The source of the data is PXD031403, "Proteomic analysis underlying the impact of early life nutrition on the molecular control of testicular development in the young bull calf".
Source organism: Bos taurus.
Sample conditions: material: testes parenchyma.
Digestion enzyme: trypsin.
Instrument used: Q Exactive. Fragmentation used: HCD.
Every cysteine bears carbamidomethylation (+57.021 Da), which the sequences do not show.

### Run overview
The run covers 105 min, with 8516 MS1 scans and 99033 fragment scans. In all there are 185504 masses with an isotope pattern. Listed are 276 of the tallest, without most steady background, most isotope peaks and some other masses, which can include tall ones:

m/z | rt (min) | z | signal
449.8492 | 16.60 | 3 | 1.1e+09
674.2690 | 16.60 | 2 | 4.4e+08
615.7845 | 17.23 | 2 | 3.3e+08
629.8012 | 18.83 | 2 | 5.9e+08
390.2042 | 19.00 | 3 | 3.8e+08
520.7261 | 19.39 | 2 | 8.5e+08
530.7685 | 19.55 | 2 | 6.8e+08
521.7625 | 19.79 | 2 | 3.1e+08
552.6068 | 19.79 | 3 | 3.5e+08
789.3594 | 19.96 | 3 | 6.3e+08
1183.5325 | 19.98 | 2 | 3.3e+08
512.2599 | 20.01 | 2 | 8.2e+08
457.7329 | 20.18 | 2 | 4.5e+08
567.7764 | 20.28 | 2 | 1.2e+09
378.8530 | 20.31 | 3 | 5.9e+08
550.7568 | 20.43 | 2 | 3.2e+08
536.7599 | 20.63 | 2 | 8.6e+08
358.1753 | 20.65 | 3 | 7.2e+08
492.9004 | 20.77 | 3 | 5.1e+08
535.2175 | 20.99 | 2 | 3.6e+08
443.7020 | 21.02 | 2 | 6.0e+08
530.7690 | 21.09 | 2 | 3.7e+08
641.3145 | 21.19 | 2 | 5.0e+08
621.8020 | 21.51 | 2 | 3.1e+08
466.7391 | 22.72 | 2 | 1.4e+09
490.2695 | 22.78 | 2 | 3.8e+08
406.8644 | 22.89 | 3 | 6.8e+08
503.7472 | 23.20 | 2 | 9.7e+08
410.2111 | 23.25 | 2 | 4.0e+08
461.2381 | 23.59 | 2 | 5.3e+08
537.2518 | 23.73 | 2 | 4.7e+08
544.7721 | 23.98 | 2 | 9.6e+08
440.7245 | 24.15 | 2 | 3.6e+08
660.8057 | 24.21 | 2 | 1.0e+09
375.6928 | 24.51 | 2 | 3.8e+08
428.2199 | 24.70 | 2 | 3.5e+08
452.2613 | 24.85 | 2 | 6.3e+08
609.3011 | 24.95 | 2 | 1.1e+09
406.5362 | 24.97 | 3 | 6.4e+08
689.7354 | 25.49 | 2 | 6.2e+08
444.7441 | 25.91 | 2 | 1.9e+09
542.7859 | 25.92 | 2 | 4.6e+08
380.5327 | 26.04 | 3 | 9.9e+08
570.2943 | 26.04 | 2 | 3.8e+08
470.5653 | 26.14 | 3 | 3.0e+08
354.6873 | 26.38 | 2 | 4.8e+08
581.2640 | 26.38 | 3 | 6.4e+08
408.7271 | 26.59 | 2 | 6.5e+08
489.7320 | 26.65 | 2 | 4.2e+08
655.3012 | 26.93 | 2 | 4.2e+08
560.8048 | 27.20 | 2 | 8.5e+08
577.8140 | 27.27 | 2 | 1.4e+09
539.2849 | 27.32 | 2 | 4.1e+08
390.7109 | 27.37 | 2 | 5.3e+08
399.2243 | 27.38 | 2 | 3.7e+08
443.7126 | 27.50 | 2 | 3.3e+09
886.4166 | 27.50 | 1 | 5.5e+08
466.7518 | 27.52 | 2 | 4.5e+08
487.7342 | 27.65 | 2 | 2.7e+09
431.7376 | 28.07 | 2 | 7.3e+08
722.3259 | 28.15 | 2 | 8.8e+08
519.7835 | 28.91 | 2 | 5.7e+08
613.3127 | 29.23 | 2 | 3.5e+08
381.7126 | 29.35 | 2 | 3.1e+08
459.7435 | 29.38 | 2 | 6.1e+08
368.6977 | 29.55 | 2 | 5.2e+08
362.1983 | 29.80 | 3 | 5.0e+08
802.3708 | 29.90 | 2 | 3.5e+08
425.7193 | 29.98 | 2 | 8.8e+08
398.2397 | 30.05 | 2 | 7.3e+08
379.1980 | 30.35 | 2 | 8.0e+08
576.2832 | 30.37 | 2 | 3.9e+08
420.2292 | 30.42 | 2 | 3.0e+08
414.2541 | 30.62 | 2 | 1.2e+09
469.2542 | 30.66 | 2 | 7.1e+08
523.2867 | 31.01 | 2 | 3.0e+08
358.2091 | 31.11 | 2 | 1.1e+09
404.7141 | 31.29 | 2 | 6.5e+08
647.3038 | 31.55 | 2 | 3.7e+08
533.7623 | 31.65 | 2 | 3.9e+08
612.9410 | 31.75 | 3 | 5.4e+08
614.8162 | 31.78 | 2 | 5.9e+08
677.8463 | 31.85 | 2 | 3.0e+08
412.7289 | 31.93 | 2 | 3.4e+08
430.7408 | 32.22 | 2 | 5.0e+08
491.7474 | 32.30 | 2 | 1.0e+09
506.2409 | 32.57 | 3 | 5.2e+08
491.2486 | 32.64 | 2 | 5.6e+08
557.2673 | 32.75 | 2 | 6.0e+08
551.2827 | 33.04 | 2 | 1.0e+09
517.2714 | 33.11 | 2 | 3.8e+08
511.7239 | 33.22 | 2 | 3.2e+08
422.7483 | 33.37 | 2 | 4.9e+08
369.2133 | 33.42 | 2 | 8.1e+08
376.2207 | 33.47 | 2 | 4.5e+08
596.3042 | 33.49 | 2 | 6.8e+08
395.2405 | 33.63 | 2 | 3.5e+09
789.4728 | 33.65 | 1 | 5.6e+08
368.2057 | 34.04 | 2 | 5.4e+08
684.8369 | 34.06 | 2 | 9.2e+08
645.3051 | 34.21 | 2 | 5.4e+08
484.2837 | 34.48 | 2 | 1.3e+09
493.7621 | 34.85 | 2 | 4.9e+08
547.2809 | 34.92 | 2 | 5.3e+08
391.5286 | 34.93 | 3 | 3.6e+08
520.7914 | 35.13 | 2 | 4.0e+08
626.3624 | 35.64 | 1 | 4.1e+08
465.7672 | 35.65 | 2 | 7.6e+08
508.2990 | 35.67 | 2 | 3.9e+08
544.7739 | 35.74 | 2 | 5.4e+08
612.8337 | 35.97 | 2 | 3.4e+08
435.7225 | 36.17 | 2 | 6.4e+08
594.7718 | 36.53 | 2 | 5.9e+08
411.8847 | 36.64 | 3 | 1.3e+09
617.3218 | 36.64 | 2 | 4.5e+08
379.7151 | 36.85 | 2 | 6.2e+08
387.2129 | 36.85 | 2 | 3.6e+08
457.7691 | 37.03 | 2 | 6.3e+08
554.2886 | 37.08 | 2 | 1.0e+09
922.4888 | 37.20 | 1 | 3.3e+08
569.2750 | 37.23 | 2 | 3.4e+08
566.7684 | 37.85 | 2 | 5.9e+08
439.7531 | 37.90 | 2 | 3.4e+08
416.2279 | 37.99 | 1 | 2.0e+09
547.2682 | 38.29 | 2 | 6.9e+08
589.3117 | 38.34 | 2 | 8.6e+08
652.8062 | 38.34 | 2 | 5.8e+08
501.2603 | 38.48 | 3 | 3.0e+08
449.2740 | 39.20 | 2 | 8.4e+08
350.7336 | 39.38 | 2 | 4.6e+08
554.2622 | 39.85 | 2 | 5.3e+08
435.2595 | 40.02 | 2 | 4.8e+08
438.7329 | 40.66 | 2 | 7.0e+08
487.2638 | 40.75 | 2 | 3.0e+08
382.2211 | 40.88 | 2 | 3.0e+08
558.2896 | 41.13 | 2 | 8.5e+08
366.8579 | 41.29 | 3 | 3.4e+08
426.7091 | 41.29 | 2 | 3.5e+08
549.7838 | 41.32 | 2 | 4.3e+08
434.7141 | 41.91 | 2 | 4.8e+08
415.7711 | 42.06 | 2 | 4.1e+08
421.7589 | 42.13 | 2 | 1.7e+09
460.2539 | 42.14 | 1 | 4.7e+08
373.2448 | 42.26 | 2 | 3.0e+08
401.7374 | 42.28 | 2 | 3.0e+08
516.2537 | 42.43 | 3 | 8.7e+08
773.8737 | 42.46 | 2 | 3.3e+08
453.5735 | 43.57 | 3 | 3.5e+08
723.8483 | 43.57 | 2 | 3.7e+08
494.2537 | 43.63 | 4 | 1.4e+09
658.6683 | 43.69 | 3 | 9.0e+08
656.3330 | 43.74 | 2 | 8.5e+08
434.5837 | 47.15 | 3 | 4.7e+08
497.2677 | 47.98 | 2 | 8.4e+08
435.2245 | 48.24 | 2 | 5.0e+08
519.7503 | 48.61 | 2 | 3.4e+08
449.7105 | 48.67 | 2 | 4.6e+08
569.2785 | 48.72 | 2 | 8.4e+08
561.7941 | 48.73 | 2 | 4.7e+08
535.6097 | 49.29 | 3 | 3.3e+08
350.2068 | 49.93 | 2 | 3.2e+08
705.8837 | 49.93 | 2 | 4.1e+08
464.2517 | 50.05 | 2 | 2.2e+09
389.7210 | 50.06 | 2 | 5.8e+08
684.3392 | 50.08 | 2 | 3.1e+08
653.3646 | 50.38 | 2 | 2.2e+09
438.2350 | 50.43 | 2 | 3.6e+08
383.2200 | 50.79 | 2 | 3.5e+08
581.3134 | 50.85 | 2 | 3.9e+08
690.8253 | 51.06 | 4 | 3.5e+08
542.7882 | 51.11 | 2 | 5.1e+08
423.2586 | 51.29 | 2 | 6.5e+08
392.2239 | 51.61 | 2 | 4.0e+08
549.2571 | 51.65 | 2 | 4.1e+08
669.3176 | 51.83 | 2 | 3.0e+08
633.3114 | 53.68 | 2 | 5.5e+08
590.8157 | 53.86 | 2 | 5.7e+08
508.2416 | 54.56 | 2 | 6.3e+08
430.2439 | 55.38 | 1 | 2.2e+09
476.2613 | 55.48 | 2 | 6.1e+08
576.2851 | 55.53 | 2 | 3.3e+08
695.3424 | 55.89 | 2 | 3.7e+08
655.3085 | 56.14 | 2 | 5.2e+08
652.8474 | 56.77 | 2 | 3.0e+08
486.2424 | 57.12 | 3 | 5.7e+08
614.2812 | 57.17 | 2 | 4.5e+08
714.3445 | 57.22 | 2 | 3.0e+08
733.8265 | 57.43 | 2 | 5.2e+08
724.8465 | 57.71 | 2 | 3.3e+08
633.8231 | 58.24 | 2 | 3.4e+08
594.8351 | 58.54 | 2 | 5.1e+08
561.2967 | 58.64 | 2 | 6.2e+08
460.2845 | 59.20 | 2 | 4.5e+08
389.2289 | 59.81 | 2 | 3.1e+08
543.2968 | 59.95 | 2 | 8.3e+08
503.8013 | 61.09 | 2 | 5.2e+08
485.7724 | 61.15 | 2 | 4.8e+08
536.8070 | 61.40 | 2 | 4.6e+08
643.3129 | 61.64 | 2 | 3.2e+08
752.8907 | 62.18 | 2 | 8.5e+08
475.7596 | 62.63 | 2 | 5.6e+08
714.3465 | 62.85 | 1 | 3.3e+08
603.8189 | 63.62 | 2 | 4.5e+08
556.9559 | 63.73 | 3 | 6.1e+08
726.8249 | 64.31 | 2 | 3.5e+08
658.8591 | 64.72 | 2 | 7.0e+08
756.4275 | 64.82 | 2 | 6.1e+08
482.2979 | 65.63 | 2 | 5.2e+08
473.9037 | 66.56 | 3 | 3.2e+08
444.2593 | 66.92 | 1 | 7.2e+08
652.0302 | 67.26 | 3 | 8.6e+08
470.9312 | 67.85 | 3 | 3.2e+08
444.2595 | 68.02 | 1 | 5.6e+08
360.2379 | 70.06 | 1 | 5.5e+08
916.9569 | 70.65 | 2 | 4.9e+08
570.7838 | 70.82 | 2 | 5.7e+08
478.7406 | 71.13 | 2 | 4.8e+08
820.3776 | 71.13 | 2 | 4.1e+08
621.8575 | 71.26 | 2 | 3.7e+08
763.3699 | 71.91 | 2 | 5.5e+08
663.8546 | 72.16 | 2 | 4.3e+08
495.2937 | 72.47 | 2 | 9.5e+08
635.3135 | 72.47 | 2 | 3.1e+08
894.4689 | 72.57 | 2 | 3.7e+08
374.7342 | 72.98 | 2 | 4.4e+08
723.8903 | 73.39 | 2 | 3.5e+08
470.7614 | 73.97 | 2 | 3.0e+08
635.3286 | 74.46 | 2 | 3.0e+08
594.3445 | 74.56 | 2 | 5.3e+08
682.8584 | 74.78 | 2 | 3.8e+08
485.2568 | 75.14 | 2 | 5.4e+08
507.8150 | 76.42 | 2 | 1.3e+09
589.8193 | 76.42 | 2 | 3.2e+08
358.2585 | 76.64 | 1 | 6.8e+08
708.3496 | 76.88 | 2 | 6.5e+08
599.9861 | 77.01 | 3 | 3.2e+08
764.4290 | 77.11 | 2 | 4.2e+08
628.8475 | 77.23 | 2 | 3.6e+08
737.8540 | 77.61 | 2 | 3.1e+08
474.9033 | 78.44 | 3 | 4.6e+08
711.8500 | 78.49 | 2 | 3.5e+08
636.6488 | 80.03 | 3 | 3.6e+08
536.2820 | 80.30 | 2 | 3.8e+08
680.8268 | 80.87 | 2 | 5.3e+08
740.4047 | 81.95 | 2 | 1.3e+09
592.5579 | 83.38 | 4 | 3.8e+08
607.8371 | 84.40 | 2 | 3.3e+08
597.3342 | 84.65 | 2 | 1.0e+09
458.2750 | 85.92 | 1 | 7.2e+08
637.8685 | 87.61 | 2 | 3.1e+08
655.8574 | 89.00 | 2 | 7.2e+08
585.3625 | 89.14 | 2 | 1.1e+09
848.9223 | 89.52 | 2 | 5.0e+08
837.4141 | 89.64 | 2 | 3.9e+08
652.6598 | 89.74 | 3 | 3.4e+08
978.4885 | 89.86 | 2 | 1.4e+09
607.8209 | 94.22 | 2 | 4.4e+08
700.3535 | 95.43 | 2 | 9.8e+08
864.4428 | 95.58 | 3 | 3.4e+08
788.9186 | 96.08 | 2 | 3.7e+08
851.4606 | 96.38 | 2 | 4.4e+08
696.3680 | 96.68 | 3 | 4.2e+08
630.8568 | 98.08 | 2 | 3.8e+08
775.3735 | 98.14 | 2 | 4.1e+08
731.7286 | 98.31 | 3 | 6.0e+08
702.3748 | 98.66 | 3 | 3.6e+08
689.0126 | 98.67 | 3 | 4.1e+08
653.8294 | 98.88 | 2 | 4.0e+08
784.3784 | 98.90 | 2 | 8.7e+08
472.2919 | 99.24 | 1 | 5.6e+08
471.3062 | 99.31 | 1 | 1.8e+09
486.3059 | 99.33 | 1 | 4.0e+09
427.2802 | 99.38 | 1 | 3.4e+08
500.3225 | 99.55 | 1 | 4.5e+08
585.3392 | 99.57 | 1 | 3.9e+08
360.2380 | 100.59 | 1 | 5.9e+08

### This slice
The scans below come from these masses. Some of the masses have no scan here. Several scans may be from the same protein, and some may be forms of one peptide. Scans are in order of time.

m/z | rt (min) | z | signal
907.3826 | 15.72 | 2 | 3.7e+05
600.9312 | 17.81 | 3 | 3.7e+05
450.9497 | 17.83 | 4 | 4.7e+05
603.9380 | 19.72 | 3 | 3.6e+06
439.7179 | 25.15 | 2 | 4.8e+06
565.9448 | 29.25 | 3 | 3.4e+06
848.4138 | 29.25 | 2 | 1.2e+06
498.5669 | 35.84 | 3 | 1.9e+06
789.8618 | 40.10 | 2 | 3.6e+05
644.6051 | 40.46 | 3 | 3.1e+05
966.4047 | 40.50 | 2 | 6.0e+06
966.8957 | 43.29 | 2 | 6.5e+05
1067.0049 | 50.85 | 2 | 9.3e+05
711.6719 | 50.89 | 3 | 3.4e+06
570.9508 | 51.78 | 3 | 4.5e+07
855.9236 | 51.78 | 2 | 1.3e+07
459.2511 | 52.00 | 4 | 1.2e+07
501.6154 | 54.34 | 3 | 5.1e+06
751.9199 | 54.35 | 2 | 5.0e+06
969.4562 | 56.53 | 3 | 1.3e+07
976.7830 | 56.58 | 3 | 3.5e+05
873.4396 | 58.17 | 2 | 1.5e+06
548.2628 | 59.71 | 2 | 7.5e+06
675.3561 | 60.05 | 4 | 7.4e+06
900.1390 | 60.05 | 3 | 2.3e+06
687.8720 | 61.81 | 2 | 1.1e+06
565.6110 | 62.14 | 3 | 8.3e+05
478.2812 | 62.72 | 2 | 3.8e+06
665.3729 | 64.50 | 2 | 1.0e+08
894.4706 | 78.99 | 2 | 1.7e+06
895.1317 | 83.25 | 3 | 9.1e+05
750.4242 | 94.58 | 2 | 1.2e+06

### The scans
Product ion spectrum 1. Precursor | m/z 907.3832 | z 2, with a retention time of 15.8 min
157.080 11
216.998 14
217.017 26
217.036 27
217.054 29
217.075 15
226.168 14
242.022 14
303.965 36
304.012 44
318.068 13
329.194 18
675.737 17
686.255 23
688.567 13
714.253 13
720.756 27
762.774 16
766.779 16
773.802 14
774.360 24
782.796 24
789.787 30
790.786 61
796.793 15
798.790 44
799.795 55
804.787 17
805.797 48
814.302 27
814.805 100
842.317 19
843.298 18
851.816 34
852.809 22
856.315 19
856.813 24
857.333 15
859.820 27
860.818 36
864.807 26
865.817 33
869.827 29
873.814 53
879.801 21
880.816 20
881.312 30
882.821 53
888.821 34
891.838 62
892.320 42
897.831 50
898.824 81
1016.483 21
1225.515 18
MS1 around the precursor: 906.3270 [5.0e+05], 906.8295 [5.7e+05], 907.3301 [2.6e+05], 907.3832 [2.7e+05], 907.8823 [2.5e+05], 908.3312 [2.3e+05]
Ion assignments: y(12) at 1225.515
Possible peptides:
  EESTAASETTEGSQGDSK (prob. 60%)

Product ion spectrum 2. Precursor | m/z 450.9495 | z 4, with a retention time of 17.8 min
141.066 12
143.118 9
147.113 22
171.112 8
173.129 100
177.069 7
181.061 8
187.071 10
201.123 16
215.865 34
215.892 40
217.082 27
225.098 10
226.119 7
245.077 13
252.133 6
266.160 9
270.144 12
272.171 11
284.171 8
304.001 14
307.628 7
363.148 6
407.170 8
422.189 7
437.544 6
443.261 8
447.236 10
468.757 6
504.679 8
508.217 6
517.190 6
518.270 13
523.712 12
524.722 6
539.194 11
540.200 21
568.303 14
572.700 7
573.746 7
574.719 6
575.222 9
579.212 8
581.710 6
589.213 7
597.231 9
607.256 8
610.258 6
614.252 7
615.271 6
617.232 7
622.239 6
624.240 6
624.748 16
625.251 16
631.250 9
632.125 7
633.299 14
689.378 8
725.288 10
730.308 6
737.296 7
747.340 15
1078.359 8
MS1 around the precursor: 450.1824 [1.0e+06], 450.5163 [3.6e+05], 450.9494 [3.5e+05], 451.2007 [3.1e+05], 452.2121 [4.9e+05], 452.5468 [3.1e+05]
Ion assignments: y(1) +K at 147.113 | y(2) +H at 284.171 | y(3) +Y at 447.236 | y(4) +A at 518.270 | y(5) +D at 633.299 | y(6) +N at 747.340 | b(2) +SL at 201.123 | y(2)-H2O at 266.160 | y(6)-NH3 at 730.308 | a(2) at 173.129
Possible peptides:
  SLDEHTNQENDAYHK (prob. 99%)

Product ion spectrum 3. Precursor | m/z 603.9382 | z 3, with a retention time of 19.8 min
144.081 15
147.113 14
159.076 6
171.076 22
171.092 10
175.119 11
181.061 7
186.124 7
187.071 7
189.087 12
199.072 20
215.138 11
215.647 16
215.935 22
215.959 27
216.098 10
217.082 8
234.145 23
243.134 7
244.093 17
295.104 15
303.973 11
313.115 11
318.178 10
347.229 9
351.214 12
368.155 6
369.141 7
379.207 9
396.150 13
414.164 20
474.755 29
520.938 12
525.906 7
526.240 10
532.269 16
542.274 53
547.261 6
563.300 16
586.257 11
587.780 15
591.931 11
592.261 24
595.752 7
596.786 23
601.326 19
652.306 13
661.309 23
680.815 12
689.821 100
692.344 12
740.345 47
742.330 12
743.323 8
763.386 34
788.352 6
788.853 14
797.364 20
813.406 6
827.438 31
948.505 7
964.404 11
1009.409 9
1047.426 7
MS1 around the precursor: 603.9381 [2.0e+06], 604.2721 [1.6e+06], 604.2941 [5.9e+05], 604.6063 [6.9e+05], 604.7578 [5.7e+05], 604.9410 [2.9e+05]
Ion assignments: y(1) +K at 147.113 | y(2) +S at 234.145 | y(3) +I at 347.229 | y(5) +SE at 563.300 | y(6) +E at 692.344 | y(7) +A at 763.386 | y(9) +GK at 948.505 | y(9)(2+) at 474.755 | y(10)(2+) +D at 532.269 | y(11)(2+) +E at 596.786 | y(12)(2+) +E at 661.309 | y(13)(2+) +G at 689.821 | y(14)(2+) +T at 740.345 | y(15)(2+) +N at 797.364 | b(2) +ES at 217.082 | b(10) at 1047.426 | y(11)-H2O(2+) at 587.780 | y(12)-H2O(2+) at 652.306 | y(13)-H2O(2+) at 680.815 | y(15)-H2O(2+) at 788.352 | y(15)-NH3(2+) at 788.853 | b(2)-H2O at 199.072 | b(3)-H2O at 313.115 | b(4)-H2O at 414.164 | a(2) at 189.087 | int TG at 159.076 | int GK at 186.124 | int GE at 187.071 | int EI-CO at 215.138 | int NT at 216.098 | int EI at 243.134
Possible peptides:
  ESNTGEEDGKAESEISK (prob. 99%)

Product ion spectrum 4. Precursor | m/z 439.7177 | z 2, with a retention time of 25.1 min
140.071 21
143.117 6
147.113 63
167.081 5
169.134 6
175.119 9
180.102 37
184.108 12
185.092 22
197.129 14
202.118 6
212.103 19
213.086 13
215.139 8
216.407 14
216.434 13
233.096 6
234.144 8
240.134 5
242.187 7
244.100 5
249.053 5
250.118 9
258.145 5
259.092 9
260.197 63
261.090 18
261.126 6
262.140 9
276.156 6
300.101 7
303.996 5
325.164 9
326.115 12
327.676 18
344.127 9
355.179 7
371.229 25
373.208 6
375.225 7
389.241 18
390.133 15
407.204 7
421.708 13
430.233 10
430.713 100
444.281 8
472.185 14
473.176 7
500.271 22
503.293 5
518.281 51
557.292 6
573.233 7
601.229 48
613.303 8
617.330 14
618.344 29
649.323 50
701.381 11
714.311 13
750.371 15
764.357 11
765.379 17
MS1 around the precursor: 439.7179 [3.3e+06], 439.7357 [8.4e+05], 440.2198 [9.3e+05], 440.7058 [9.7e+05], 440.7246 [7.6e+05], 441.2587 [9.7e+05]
Ion assignments: y(1) +K at 147.113 | y(2) +L at 260.197 | y(3) +E at 389.241 | y(4) +E at 518.281 | y(5) +M at 649.323 | y(5)(2+) at 325.164 | y(6) +T at 750.371 | y(2)-H2O at 242.187 | y(3)-H2O at 371.229 | y(4)-H2O at 500.271 | b(2)-H2O at 212.103 | b(2)-NH3 at 213.086 | b(3)-NH3 at 344.127 | b(4)-H2O at 472.185 | b(5)-H2O at 601.229 | b(6)-H2O at 714.311 | a(2) at 202.118 | precursor-H2O(2+) at 430.713 | int TM at 233.096 | int EE at 259.092 | int ME at 261.090 | int MEE at 390.133
Possible peptides:
  QTMEELK (prob. 99%)

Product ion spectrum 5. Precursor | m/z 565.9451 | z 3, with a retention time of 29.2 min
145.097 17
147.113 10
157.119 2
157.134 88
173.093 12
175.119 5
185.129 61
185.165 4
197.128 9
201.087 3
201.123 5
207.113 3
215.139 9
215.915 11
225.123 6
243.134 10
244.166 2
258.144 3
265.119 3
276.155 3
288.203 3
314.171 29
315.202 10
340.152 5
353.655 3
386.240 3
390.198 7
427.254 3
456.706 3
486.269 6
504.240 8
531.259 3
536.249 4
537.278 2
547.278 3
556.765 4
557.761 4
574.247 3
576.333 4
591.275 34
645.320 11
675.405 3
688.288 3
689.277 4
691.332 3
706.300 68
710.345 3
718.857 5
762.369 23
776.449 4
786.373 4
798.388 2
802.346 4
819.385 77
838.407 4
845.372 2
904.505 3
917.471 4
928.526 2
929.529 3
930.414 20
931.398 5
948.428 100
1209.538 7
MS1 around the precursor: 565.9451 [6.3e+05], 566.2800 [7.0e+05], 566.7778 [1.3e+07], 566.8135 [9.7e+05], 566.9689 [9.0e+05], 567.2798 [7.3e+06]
Ion assignments: y(1) +K at 147.113 | y(3) +PA at 315.202 | y(4) +A at 386.240 | y(10)(2+) at 537.278 | y(12)(2+) +SE at 645.320 | y(13)(2+) +F at 718.857 | y(14)(2+) +S at 762.369 | b(2) +TA at 173.093 | y(2)-NH3 at 201.123 | y(13)-NH3(2+) at 710.345 | a(2) at 145.097
Possible peptides:
  TASFSESRTDEVAPAK (prob. 90%)
Likely interfering peptide: ALELDSNNEK, 2+, precursor 566.78. Ions: b(2) at 185.129 | y(2) at 276.155 | b(3) at 314.171 | y(3) at 390.198 | b(4) at 427.254 | y(4) at 504.240 | y(5) at 591.275 | y(6) at 706.300 | y(7) at 819.385 | y(8) at 948.428

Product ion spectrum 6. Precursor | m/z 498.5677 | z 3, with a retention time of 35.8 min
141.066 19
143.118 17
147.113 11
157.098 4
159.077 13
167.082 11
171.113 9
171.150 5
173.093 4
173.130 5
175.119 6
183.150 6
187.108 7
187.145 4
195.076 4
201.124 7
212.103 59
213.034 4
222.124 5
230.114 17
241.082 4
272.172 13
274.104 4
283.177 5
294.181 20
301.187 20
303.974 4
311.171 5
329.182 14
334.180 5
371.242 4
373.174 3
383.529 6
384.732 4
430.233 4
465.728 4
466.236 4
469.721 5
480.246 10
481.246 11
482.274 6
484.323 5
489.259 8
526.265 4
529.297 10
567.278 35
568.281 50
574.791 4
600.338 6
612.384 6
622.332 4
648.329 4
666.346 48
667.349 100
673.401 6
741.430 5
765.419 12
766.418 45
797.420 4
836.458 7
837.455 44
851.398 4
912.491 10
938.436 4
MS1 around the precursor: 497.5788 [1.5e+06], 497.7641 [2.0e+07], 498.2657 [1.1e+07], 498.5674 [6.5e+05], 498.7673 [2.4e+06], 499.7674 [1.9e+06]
Ion assignments: y(8) at 851.398 | y(9) +S at 938.436 | y(9)(2+) at 469.721 | y(10)(2+) +L at 526.265 | y(11)(2+) +P at 574.791 | y(11)(3+) at 383.529 | y(2)-H2O at 201.124 | b(2)-H2O at 241.082
Possible peptides:
  EESPLSTGEHAHLS (prob. 70%)

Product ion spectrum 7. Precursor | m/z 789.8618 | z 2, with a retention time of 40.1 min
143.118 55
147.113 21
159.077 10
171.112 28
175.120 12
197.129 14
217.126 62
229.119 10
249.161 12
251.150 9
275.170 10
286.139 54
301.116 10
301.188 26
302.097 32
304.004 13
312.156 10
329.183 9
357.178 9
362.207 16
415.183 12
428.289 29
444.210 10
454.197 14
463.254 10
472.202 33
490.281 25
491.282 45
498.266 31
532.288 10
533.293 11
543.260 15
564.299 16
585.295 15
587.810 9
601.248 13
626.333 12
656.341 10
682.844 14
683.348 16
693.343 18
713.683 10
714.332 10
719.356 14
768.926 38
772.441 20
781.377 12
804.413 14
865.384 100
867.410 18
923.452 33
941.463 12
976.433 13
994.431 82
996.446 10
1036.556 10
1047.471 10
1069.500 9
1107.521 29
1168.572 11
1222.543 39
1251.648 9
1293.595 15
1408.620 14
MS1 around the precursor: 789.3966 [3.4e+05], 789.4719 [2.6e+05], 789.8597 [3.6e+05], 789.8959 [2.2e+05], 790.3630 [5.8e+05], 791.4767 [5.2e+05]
Ion assignments: y(1) +K at 147.113 | y(2) +Q at 275.170 | y(3) +S at 362.207 | y(4) +T at 463.254 | y(5) +T at 564.299 | y(6) +E at 693.343 | y(8) +GD at 865.384 | y(9) +E at 994.431 | y(10) +L at 1107.521 | y(11) +D at 1222.543 | y(12) +A at 1293.595 | y(13) +D at 1408.620 | b(2) +GI at 171.112 | b(3) +D at 286.139 | b(4) +A at 357.178 | b(5) +D at 472.202 | b(6) +L at 585.295 | b(7) +E at 714.332 | y(9)-H2O at 976.433 | b(5)-H2O at 454.197 | a(2) at 143.118 | a(4) at 329.183 | a(5) at 444.210 | int ID at 229.119 | int DAD at 302.097 | int IDAD at 415.183
Possible peptides:
  GIDADLEGDETTSQK (prob. 99%)

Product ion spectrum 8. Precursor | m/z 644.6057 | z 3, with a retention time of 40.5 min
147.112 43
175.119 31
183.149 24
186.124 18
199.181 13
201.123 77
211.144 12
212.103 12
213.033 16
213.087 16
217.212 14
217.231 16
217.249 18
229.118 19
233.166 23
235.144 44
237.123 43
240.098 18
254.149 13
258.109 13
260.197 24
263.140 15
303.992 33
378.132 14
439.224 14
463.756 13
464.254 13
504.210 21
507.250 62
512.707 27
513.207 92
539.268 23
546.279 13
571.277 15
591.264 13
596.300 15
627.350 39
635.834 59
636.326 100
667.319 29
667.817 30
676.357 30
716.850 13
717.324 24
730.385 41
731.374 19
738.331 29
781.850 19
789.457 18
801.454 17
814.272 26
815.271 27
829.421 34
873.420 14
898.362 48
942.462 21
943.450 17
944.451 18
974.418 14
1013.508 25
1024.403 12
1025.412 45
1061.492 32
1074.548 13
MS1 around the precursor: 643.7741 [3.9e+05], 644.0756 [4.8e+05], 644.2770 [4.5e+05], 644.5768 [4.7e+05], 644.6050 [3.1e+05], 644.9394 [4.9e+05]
Ion assignments: y(1) +K at 147.112 | y(5) at 591.264 | y(6) +F at 738.331 | y(7) +C at 898.362 | b(3) +TEM[Oxidation] at 378.132 | y(2)-NH3 at 201.123 | b(2)-H2O at 213.087
Possible peptides:
  TEM[Oxidation]IQETGQCFDEEAK (prob. 90%)

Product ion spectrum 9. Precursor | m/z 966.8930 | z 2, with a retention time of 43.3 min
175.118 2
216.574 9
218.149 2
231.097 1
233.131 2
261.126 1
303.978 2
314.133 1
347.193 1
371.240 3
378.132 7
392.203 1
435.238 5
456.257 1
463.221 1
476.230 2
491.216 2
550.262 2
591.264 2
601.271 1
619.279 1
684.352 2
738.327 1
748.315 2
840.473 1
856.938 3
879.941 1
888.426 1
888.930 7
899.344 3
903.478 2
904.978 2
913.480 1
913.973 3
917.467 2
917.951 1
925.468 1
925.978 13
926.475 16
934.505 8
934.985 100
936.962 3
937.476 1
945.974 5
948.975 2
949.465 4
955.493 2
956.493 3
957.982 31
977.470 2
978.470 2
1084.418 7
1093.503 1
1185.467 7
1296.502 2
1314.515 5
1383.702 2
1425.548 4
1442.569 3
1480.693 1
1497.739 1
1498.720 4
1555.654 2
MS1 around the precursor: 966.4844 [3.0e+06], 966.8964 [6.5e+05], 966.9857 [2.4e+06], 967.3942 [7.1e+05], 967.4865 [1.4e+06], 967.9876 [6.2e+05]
Relative to scan 8, the neutral mass is about 0.98 Da heavier. Recurring here: that scan's b(3), y(5) and y(6).
Ion assignments: y(2) +AK at 218.149 | y(3) +E at 347.193 | y(4) +E at 476.230 | y(5) +D at 591.264 | y(6) +F at 738.327 | y(9) +GQ[Deamidated]C at 1084.418 | y(10) +T at 1185.467 | y(11) +E at 1314.515 | y(12) +Q at 1442.569 | y(13) +I at 1555.654 | b(2) +TE at 231.097 | b(3) +M[Oxidation] at 378.132 | b(4) +I at 491.216 | b(5) +Q at 619.279 | b(6) +E at 748.315 | y(11)-H2O at 1296.502 | y(12)-NH3 at 1425.548 | b(3)-CH4SO at 314.133 | b(5)-H2O at 601.271 | a(4) at 463.221
Possible peptides:
  TEM[Oxidation]IQETGQ[Deamidated]CFDEEAK (prob. 95%)

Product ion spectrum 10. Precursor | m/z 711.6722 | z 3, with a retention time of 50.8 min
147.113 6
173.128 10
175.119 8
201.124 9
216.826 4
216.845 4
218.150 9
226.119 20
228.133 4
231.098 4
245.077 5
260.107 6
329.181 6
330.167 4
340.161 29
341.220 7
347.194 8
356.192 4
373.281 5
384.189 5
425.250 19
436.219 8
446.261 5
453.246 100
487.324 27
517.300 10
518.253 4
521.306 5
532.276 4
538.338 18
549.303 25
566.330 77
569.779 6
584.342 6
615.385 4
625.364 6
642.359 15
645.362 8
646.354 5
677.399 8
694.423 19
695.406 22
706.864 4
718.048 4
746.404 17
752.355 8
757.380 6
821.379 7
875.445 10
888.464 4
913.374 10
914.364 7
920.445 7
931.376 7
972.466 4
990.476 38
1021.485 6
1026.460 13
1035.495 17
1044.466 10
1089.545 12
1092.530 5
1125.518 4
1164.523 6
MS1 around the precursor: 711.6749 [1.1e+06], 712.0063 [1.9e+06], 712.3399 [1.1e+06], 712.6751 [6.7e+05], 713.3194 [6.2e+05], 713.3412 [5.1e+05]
Ion assignments: y(1) +K at 147.113 | y(2) +A at 218.150 | y(3) +E at 347.194 | y(4) +V at 446.261 | y(5) +A at 517.300 | y(6) +Q at 645.362 | y(7) +T at 746.404 | y(8) +E at 875.445 | y(9) +D at 990.476 | y(10) +V at 1089.545 | b(8) at 931.376 | b(9) +L at 1044.466 | y(2)-NH3 at 201.124 | y(3)-H2O at 329.181 | y(3)-NH3 at 330.167 | y(9)-H2O at 972.466 | b(8)-H2O at 913.374 | b(8)-NH3 at 914.364 | b(9)-H2O at 1026.460 | b(10)-H2O at 1125.518 | a(2) at 231.098
Possible peptides:
  EESKPQ[Deamidated]ACLVDETQAVEAK (prob. 90%)

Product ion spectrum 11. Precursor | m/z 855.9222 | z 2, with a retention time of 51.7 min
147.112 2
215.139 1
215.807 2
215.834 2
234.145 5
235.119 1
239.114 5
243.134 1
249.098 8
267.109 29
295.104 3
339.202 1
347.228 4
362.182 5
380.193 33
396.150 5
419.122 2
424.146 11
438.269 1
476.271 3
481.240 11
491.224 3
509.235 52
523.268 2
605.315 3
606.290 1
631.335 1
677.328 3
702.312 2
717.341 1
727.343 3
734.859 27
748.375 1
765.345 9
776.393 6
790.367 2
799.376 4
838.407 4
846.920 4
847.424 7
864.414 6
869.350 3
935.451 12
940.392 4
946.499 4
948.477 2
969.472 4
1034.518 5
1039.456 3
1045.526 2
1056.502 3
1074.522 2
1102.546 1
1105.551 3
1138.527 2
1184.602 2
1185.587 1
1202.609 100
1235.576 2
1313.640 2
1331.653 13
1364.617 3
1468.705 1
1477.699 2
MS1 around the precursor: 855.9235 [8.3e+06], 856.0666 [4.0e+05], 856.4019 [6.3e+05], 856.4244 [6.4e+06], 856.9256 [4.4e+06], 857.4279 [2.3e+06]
Ion assignments: y(1) +K at 147.112 | y(2) +S at 234.145 | y(3) +L at 347.228 | y(4) +E at 476.271 | y(5) +E at 605.315 | y(6) +C at 765.345 | y(7) +V at 864.414 | y(8) +A at 935.451 | y(9) +V at 1034.518 | y(10) +A at 1105.551 | y(11) +P at 1202.609 | y(12) +E at 1331.653 | y(13) +H at 1468.705 | y(13)(2+) at 734.859 | y(14)(2+) +E at 799.376 | b(2) +LE at 243.134 | b(3) +H at 380.193 | b(4) +E at 509.235 | b(5) +P at 606.290 | b(6) +A at 677.328 | b(7) +V at 776.393 | b(8) +A at 847.424 | b(9) +V at 946.499 | b(11) +CE at 1235.576 | b(12) +E at 1364.617 | b(13) +L at 1477.699 | y(11)-H2O at 1184.602 | y(11)-NH3 at 1185.587 | y(12)-H2O at 1313.640 | y(14)-H2O(2+) at 790.367 | b(3)-H2O at 362.182 | b(4)-H2O at 491.224 | a(2) at 215.139 | a(4) at 481.240 | precursor-H2O(2+) at 846.920 | int EH-CO at 239.114 | int EH-H2O at 249.098 | int EH at 267.109 | int PAVA at 339.202 | int EHE at 396.150 | int CEE at 419.122 | int PAVAV at 438.269
Possible peptides:
  LEHEPAVAVCEELSK (prob. 99%)

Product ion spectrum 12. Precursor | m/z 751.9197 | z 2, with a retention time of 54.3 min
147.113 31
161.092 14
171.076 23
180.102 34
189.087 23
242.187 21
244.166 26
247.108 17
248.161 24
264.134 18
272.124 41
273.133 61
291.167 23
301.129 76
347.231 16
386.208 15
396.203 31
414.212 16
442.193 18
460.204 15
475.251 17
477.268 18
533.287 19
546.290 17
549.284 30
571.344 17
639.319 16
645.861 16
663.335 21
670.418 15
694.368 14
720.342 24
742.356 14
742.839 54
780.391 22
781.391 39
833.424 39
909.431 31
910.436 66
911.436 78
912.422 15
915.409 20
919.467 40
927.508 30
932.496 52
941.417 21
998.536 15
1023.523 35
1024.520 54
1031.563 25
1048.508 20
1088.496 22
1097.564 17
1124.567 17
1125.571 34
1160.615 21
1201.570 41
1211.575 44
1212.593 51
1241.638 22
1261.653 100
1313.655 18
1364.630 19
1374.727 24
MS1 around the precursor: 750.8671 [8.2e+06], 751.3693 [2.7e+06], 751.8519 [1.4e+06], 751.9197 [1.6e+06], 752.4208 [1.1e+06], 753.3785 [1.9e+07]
Ion assignments: y(1) +K at 147.113 | y(2) +T at 248.161 | y(3) +V at 347.231 | y(6) +EED at 720.342 | y(7) +L at 833.424 | y(8) +V at 932.496 | y(9) +V at 1031.563 | y(10) +E at 1160.615 | y(11) +T at 1261.653 | y(12) +I at 1374.727 | b(2) +KI at 242.187 | b(5) +TEV at 571.344 | b(6) +V at 670.418
Possible peptides:
  KITEVVLEEDVTK (prob. 99%)
Likely interfering peptide: HYLFYDGESVSGK, 2+, precursor 751.35. Ions: y(3) at 291.167 | b(2) at 301.129 | b(3) at 414.212 | y(5) at 477.268 | y(7) at 663.335 | y(9) at 941.417 | y(10) at 1088.496 | y(11) at 1201.570 | y(12) at 1364.630

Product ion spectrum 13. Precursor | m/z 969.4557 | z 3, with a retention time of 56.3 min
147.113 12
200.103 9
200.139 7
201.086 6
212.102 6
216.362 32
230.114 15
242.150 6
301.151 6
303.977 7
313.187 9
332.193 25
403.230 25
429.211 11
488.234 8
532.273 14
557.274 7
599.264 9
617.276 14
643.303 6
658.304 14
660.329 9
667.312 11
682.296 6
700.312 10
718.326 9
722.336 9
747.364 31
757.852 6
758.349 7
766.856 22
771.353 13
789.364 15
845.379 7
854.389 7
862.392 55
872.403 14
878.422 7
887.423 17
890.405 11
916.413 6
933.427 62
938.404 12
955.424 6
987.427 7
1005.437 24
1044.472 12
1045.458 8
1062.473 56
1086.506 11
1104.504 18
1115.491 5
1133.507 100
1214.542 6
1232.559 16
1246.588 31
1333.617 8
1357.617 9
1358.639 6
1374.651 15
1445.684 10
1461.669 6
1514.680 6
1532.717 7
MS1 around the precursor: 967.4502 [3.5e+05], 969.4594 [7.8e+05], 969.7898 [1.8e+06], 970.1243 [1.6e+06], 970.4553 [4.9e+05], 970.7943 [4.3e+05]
Ion assignments: y(1) +K at 147.113 | y(3) +GQ at 332.193 | y(4) +A at 403.230 | y(5) +E at 532.273 | y(6) +Q at 660.329 | y(7) +S at 747.364 | y(8) +D at 862.392 | y(9) +A at 933.427 | y(10) +E at 1062.473 | y(11) +A at 1133.507 | y(12) +L at 1246.588 | y(13) +Q at 1374.651 | y(14) +A at 1445.684 | b(5) at 488.234 | b(6) +E at 617.276 | b(7) +T at 718.326 | b(8) +A at 789.364 | b(9) +T at 890.405 | b(10) +D at 1005.437 | b(11) +V at 1104.504 | b(12) +Q at 1232.559 | b(13) +T at 1333.617 | b(14) +Q at 1461.669 | b(15) +A at 1532.717 | y(6)-NH3 at 643.303 | y(11)-H2O at 1115.491 | y(13)-NH3 at 1357.617 | b(6)-H2O at 599.264 | b(7)-H2O at 700.312 | b(8)-H2O at 771.353 | b(9)-H2O at 872.403 | b(10)-H2O at 987.427 | int QA at 200.103 | int AE at 201.086 | int QT-H2O at 212.102 | int QT at 230.114 | int QL at 242.150 | int TQA at 301.151 | int AQL at 313.187 | int QTQA at 429.211
Possible peptides:
  LGSTEETATDVQTQAQLAEADSQEAGQK (prob. 99%)

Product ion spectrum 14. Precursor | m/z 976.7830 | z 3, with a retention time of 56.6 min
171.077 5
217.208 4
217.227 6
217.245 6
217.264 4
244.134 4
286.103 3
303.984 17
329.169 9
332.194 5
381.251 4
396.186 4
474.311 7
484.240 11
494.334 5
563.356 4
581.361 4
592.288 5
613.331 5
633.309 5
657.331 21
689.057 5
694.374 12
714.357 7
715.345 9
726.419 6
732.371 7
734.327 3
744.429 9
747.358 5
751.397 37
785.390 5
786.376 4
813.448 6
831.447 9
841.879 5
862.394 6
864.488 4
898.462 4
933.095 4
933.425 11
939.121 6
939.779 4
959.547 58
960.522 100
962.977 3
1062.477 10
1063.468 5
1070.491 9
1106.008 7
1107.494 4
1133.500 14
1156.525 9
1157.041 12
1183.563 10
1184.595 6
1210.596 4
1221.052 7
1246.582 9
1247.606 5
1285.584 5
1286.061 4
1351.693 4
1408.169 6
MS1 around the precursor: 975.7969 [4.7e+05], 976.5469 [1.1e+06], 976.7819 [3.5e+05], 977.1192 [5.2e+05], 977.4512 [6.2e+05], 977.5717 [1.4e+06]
Ion assignments: y(3) +GQK at 332.194 | y(7) at 747.358 | y(8) +D at 862.394 | y(9) +A at 933.425 | y(10) +E at 1062.477 | y(11) +A at 1133.500 | y(12) +L at 1246.582 | y(20)(2+) at 1070.491 | y(21)(2+) +A at 1106.008 | y(22)(2+) +T at 1156.525 | y(23)(2+) +E at 1221.052 | y(24)(2+) +E at 1285.584
Possible peptides:
  LGSTEETATDVQTQAQLAEADSQEAGQK + a sodium ion in place of a proton (+21.982 Da) (site open) (prob. 40%)

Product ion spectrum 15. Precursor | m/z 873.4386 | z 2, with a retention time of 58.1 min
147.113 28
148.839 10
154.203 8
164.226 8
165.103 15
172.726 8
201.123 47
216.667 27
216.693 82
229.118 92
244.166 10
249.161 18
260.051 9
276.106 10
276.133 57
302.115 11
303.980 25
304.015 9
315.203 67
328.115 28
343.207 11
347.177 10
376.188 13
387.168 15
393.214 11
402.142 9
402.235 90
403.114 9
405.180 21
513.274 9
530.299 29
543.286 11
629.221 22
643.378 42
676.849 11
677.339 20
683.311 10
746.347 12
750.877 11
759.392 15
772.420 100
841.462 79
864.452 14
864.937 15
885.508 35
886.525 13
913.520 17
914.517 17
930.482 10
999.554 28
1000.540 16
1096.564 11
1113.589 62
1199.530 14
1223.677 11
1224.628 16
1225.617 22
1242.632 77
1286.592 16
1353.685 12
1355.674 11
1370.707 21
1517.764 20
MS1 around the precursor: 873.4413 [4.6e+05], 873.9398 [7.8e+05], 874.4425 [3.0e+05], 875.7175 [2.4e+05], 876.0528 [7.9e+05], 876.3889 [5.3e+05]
Ion assignments: y(1) +K at 147.113 | y(3) +PA at 315.203 | y(4) +S at 402.235 | y(5) +Q at 530.299 | y(6) +L at 643.378 | y(7) +E at 772.420 | y(8) +I at 885.508 | y(9) +N at 999.554 | y(10) +N at 1113.589 | y(11) +E at 1242.632 | y(12) +Q at 1370.707 | y(13) +F at 1517.764 | y(13)(2+) at 759.392 | b(2) +VE at 229.118 | b(3) +F at 376.188 | y(10)-NH3 at 1096.564 | y(11)-H2O at 1224.628 | y(11)-NH3 at 1225.617 | y(12)-H2O(2+) at 676.849 | y(12)-NH3(2+) at 677.339 | y(13)-NH3(2+) at 750.877 | a(2) at 201.123 | int FQ at 276.133 | int EFQ-H2O at 387.168 | int EFQ at 405.180
Possible peptides:
  VEFQENNIELQSPAK (prob. 99%)

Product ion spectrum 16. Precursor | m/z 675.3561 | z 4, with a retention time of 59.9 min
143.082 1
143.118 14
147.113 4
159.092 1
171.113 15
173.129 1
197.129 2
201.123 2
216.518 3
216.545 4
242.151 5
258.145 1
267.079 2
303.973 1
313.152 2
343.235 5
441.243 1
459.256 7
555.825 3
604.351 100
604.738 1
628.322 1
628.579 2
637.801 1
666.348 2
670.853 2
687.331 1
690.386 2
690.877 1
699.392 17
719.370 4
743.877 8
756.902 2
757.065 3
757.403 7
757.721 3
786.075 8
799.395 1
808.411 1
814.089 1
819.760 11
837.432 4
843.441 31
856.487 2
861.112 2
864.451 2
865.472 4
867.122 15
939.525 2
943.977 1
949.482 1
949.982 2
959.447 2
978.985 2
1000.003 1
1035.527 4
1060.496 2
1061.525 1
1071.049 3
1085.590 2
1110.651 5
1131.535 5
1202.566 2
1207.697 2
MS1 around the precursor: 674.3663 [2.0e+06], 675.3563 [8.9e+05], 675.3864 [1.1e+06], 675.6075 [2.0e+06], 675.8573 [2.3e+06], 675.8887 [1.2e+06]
Ion assignments: y(1) +K at 147.113 | y(4) +PSQ at 459.256 | y(12)(2+) at 699.392 | y(13)(2+) +D at 756.902 | y(19)(3+) at 719.370 | y(20)(3+) +I at 757.065 | y(21)(3+) +S at 786.075 | y(22)(3+) +T at 819.760 | y(23)(3+) +A at 843.441 | y(24)(3+) +A at 867.122 | b(2) +VA at 171.113 | b(3) +A at 242.151 | b(18)(2+) at 978.985 | y(2)-NH3 at 258.145 | y(4)-H2O at 441.243 | y(12)-H2O(2+) at 690.386 | y(12)-NH3(2+) at 690.877 | a(2) at 143.118 | precursor-H2O(4+) at 670.853 | int AA at 143.082 | int SI-CO at 173.129 | int SI at 201.123 | int PSQ at 313.152 | y(20)(3+) 13C at 757.403
Possible peptides:
  VAATSIEGSRVDDQRLEEVALPSQK (prob. 90%)

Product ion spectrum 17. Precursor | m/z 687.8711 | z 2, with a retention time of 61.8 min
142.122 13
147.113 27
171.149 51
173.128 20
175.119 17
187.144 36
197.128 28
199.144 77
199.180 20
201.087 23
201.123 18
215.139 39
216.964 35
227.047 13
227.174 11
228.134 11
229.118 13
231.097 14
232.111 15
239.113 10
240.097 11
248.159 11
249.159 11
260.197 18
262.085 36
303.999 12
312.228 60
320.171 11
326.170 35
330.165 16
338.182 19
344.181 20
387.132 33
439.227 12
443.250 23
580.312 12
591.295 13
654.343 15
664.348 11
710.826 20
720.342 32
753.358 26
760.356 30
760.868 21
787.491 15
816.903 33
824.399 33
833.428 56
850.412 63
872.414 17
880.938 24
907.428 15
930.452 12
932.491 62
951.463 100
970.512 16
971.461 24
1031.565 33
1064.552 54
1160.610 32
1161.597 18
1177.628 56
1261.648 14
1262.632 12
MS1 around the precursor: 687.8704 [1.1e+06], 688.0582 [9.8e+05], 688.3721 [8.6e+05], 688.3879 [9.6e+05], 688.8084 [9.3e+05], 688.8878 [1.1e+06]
Against scan 12, the neutral mass is about 128.10 Da lighter. Shared peaks include scan 12's y(1), y(2), y(6), y(7), y(8), y(9), y(10) and y(11). Moved by the same mass: that scan's b(5) to 443.250 (b(4) here).
Ion assignments: y(1) +K at 147.113 | y(2) +T at 248.159 | y(5) +EDV at 591.295 | y(6) +E at 720.342 | y(7) +L at 833.428 | y(8) +V at 932.491 | y(9) +V at 1031.565 | y(10) +E at 1160.610 | y(11) +T at 1261.648 | b(2) +IT at 215.139 | b(3) +E at 344.181 | b(4) +V at 443.250 | b(2)-H2O at 197.128 | b(3)-H2O at 326.170 | a(2) at 187.144 | int VVL at 312.228 | int TEV at 330.165
Possible peptides:
  ITEVVLEEDVTK (prob. 99%)

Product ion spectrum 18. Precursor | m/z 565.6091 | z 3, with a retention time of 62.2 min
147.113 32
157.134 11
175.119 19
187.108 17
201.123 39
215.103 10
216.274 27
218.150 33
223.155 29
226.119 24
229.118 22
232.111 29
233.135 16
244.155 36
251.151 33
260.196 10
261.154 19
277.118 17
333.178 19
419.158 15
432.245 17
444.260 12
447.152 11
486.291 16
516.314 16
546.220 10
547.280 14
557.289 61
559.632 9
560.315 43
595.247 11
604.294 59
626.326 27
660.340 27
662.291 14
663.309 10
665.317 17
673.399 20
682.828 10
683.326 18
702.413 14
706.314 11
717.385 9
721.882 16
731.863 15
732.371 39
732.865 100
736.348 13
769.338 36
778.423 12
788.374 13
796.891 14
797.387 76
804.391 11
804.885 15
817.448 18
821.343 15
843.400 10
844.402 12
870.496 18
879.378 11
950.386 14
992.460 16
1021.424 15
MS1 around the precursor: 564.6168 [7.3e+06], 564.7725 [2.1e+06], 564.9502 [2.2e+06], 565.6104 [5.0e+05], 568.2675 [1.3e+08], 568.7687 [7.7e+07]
Ion assignments: y(1) +K at 147.113 | y(2) +A at 218.150 | y(3) +D at 333.178 | y(4) +V at 432.245 | y(6) +GD at 604.294 | b(9) at 992.460 | y(2)-NH3 at 201.123
Possible peptides:
  LFHHEGGVDVGDVDAK (prob. 90%)

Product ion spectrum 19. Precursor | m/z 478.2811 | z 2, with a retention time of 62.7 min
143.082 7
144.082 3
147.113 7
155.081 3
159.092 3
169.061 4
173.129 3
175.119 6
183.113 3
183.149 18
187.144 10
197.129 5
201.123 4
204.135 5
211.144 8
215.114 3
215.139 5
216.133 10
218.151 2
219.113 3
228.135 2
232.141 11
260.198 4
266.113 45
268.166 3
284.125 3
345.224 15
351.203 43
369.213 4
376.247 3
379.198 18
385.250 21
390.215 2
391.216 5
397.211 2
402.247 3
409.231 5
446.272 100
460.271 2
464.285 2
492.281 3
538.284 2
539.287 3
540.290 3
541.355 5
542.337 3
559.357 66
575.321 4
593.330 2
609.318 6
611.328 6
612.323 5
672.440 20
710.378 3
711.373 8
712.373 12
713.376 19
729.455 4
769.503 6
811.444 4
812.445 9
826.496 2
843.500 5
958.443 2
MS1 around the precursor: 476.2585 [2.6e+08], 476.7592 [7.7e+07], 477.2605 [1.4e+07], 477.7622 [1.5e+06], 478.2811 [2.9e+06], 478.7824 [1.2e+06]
Ion assignments: y(1) +R at 175.119 | y(2) +G at 232.141 | y(3) +L at 345.224 | y(4) +T at 446.272 | y(5) +L at 559.357 | y(6) +L at 672.440 | y(7)(2+) +P at 385.250 | b(3) +EGP at 284.125 | b(4) +L at 397.211 | y(2)-NH3 at 215.114 | y(7)-H2O(2+) at 376.247 | b(2)-H2O at 169.061 | b(3)-H2O at 266.113 | b(4)-H2O at 379.198 | b(5)-H2O at 492.281 | b(6)-H2O at 593.330 | a(4) at 369.213 | int GP at 155.081 | int PL-CO at 183.149 | int LT-CO at 187.144 | int LT-H2O at 197.129 | int PL at 211.144 | int LT at 215.139 | int GPL at 268.166
Possible peptides:
  EGPLLTLGR (prob. 99%)

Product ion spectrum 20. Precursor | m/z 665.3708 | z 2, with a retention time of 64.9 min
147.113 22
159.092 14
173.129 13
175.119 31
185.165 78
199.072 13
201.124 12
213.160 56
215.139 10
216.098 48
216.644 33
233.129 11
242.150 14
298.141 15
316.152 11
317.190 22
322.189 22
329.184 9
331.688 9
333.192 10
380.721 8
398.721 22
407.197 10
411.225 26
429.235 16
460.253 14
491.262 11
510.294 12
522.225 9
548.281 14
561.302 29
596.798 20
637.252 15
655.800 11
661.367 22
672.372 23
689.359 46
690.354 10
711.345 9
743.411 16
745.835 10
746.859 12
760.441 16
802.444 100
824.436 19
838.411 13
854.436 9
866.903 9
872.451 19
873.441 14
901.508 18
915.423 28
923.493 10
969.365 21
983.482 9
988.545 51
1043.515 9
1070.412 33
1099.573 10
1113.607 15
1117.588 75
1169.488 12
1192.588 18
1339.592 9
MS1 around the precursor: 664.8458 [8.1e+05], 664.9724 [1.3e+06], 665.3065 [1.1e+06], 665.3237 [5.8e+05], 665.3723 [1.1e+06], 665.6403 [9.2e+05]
Ion assignments: y(1) +R at 175.119 | y(4) +AVD at 460.253 | y(5) +T at 561.302 | y(6) +Q at 689.359 | y(7) +I at 802.444 | y(8) +V at 901.508 | y(9) +S at 988.545 | y(10) +E at 1117.588 | b(2) +LV at 213.160 | b(4) +ES at 429.235 | y(10)-H2O at 1099.573 | b(4)-H2O at 411.225 | b(5)-H2O at 510.294 | a(2) at 185.165 | int IQ at 242.150 | int VES-H2O at 298.141 | int VES at 316.152
Possible peptides:
  LVESVIQTAVDR (prob. 99%)
Likely interfering peptide: SQLQEAPLEWK, 2+, precursor 664.85. Ions: y(1) at 147.113 | b(2) at 216.098 | b(3) at 329.184 | y(2) at 333.192 | y(5) at 672.372 | y(6) at 743.411 | y(7) at 872.451

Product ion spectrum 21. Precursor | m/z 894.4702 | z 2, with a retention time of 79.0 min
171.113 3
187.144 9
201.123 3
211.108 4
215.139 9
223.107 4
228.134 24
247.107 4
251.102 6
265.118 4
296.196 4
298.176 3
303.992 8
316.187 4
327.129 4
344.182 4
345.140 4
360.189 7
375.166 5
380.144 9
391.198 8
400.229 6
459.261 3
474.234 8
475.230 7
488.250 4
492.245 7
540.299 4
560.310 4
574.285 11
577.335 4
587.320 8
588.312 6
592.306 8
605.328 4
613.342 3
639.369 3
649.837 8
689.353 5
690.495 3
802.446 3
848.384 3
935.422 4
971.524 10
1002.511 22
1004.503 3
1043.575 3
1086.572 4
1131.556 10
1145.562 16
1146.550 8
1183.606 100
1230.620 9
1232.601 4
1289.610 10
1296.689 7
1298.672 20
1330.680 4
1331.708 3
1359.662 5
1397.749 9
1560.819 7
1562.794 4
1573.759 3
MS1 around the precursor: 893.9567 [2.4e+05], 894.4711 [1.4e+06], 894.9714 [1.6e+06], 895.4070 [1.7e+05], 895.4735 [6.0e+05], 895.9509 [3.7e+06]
Ion assignments: y(4) at 400.229 | y(6) +NV at 613.342 | y(10) at 971.524 | y(12) +PD at 1183.606 | y(12)(2+) at 592.306 | y(13) +L at 1296.689 | y(14) +T at 1397.749 | b(2) +VQ at 228.134 | b(3) +Y at 391.198 | b(4) +T at 492.245 | b(5) +L at 605.328 | b(2)-NH3 at 211.108 | b(4)-H2O at 474.234 | b(5)-H2O at 587.320 | a(5) at 577.335 | int YT-H2O at 247.107 | int YT at 265.118
Possible peptides:
  VQYTLPDGSTLNVGPAR (prob. 99%)
Likely interfering peptide: TITLEVEPSDTIENVK, 2+, precursor 894.47. Ions: b(2) at 215.139 | b(3) at 316.187 | y(9) at 1002.511 | y(10) at 1131.556 | y(11) at 1230.620 | y(12) at 1359.662

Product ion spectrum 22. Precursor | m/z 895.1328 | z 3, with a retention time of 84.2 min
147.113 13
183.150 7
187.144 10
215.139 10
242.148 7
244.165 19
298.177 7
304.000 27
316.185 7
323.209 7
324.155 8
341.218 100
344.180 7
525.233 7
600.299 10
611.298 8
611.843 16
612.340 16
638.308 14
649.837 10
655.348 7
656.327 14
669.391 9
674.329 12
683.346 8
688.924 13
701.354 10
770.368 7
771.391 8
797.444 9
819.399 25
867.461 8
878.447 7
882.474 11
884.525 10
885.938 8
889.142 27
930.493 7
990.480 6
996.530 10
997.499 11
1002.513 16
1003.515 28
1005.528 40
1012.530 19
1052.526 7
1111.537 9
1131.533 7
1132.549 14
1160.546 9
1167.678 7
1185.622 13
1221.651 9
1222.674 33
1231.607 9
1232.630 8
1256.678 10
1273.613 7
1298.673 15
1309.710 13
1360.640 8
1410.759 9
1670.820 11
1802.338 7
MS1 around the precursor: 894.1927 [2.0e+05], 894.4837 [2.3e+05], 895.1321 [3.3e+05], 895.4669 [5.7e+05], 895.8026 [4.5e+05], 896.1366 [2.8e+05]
Ion assignments: y(1) +K at 147.113 | y(2) +P at 244.165 | y(3) +P at 341.218 | y(6) +SQL at 669.391 | y(7) +Q at 797.444 | y(9) +SQ at 1012.530 | y(11) +PL at 1222.674 | y(11)(2+) at 611.843 | y(12) +S at 1309.710 | y(12)(2+) at 655.348 | y(13) +T at 1410.759 | y(18)(2+) at 1005.528 | b(7) at 674.329 | b(8) +P at 771.391 | b(10) +PE at 997.499 | b(11) +Y at 1160.546 | b(12) +L at 1273.613 | y(3)-H2O at 323.209 | y(18)-H2O(2+) at 996.530 | b(7)-H2O at 656.327 | a(11) at 1132.549 | precursor-H2O(3+) at 889.142 | int LT-CO at 187.144 | int LT at 215.139 | int QL at 242.148 | int SPL at 298.177 | int PPE at 324.155 | int TEL at 344.180 | int PPEYL at 600.299 | int PPEYLT at 701.354 | y(11)(2+) 13C at 612.340
Possible peptides:
  AASTTELPPEYLTSPLSQQSQLPPK (prob. 99%)

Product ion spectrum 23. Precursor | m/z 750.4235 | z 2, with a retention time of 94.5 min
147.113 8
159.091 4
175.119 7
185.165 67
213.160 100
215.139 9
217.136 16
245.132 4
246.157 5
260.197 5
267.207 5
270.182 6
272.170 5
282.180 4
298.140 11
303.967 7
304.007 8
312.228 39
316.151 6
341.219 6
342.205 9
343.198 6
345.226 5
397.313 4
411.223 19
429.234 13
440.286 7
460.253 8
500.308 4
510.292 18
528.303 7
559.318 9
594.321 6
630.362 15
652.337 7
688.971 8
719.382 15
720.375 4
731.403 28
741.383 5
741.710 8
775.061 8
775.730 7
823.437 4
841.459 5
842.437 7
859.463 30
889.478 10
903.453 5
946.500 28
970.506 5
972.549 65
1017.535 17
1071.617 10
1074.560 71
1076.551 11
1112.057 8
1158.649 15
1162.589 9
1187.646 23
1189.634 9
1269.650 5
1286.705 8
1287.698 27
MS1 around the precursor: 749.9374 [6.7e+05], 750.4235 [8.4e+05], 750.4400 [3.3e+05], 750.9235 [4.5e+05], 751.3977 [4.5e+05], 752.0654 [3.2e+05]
Compared with scan 20, the neutral mass is about 170.11 Da heavier. The peaks in common include that scan's b(2) and b(4). Moved by the same mass: that scan's y(1) to 345.226 (y(3) here), y(4) to 630.362 (y(6) here), y(5) to 731.403 (y(7) here), y(6) to 859.463 (y(8) here), y(7) to 972.549 (y(9) here).
Ion assignments: y(3) +RLG at 345.226 | y(4) +D at 460.253 | y(5) +V at 559.318 | y(6) +A at 630.362 | y(7) +T at 731.403 | y(8) +Q at 859.463 | y(9) +I at 972.549 | y(10) +V at 1071.617 | y(11) +S at 1158.649 | y(12) +E at 1287.698 | b(2) +LV at 213.160 | b(3) +E at 342.205 | b(4) +S at 429.234 | b(5) +V at 528.303 | y(8)-H2O at 841.459 | y(8)-NH3 at 842.437 | b(4)-H2O at 411.223 | b(5)-H2O at 510.292 | a(2) at 185.165 | a(5) at 500.308 | int VES-H2O at 298.140 | int VES at 316.151 | int VIQ at 341.219 | int IQT at 343.198
Possible peptides:
  LVESVIQTAVDRLG (prob. 99%)

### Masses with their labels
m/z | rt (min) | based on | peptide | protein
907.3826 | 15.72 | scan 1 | EESTAASETTEGSQGDSK (uncertain) | CREBBP, if the peptide is right
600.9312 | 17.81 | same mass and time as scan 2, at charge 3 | SLDEHTNQENDAYHK | GTPBP10
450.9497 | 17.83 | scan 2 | SLDEHTNQENDAYHK | GTPBP10
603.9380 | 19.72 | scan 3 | ESNTGEEDGKAESEISK | AKAP12
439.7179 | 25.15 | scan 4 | QTMEELK | HGS
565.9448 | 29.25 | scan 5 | TASFSESRTDEVAPAK | ACLY
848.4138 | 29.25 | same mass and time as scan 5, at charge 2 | TASFSESRTDEVAPAK | ACLY
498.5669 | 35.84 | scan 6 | EESPLSTGEHAHLS (uncertain) | AKAP12, if the peptide is right
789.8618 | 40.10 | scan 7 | GIDADLEGDETTSQK | AKAP12
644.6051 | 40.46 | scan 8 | TEM[Oxidation]IQETGQCFDEEAK | AKAP12
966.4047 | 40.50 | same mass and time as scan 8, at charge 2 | TEM[Oxidation]IQETGQCFDEEAK | AKAP12
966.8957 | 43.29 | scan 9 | TEM[Oxidation]IQETGQ[Deamidated]CFDEEAK | AKAP12
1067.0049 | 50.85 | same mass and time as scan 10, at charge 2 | EESKPQ[Deamidated]ACLVDETQAVEAK | AKAP12
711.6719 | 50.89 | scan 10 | EESKPQ[Deamidated]ACLVDETQAVEAK | AKAP12
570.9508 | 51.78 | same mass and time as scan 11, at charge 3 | LEHEPAVAVCEELSK | AKAP12
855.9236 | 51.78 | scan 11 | LEHEPAVAVCEELSK | AKAP12
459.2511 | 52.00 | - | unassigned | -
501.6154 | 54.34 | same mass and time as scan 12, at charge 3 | KITEVVLEEDVTK | AKAP12
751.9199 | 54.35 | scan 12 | KITEVVLEEDVTK | AKAP12
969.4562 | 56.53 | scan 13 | LGSTEETATDVQTQAQLAEADSQEAGQK | AKAP12
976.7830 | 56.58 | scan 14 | LGSTEETATDVQTQAQLAEADSQEAGQK with a sodium ion in place of a proton (+21.982 Da) (unlocalised) (only a guess) | AKAP12, if the peptide is right
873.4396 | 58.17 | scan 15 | VEFQENNIELQSPAK | AKAP12
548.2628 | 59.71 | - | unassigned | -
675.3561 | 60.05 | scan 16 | VAATSIEGSRVDDQRLEEVALPSQK | AKAP12
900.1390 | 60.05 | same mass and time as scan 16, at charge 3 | VAATSIEGSRVDDQRLEEVALPSQK | AKAP12
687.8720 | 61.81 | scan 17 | ITEVVLEEDVTK | AKAP12
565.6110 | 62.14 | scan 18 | LFHHEGGVDVGDVDAK | ACLY
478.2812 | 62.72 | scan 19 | EGPLLTLGR | PAM
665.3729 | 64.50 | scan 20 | LVESVIQTAVDR | AKAP12
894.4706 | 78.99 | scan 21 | VQYTLPDGSTLNVGPAR | ACTR1B
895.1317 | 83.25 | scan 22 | AASTTELPPEYLTSPLSQQSQLPPK | HGS
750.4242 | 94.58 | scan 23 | LVESVIQTAVDRLG | AKAP12

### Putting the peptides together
- Scans 3, 7, 8, 9, 10, 11, 12, 13, 15, 16, 17, 20 and 23: 12 peptides of A-kinase anchoring protein 12 (AKAP12, A0A3Q1MSB2). These scans cover residues 1226-1241, 1261-1273, 1275-1289, 1320-1334, 1457-1471, 1488-1504, 1512-1551, 1555-1573 and 1605-1629 of its 1740 residues. Scans 6 and 14 may belong here too.
- Scans 4 and 22: 2 peptides of Hepatocyte growth factor-regulated tyrosine kinase substrate (HGS, Q0V8S0). These scans cover residues 87-93 and 227-251 of its 777 residues.
- Scans 5 and 18: 2 peptides of ATP-citrate synthase (ACLY, Q32PF2). These scans cover residues 133-148 and 453-468 of its 1091 residues.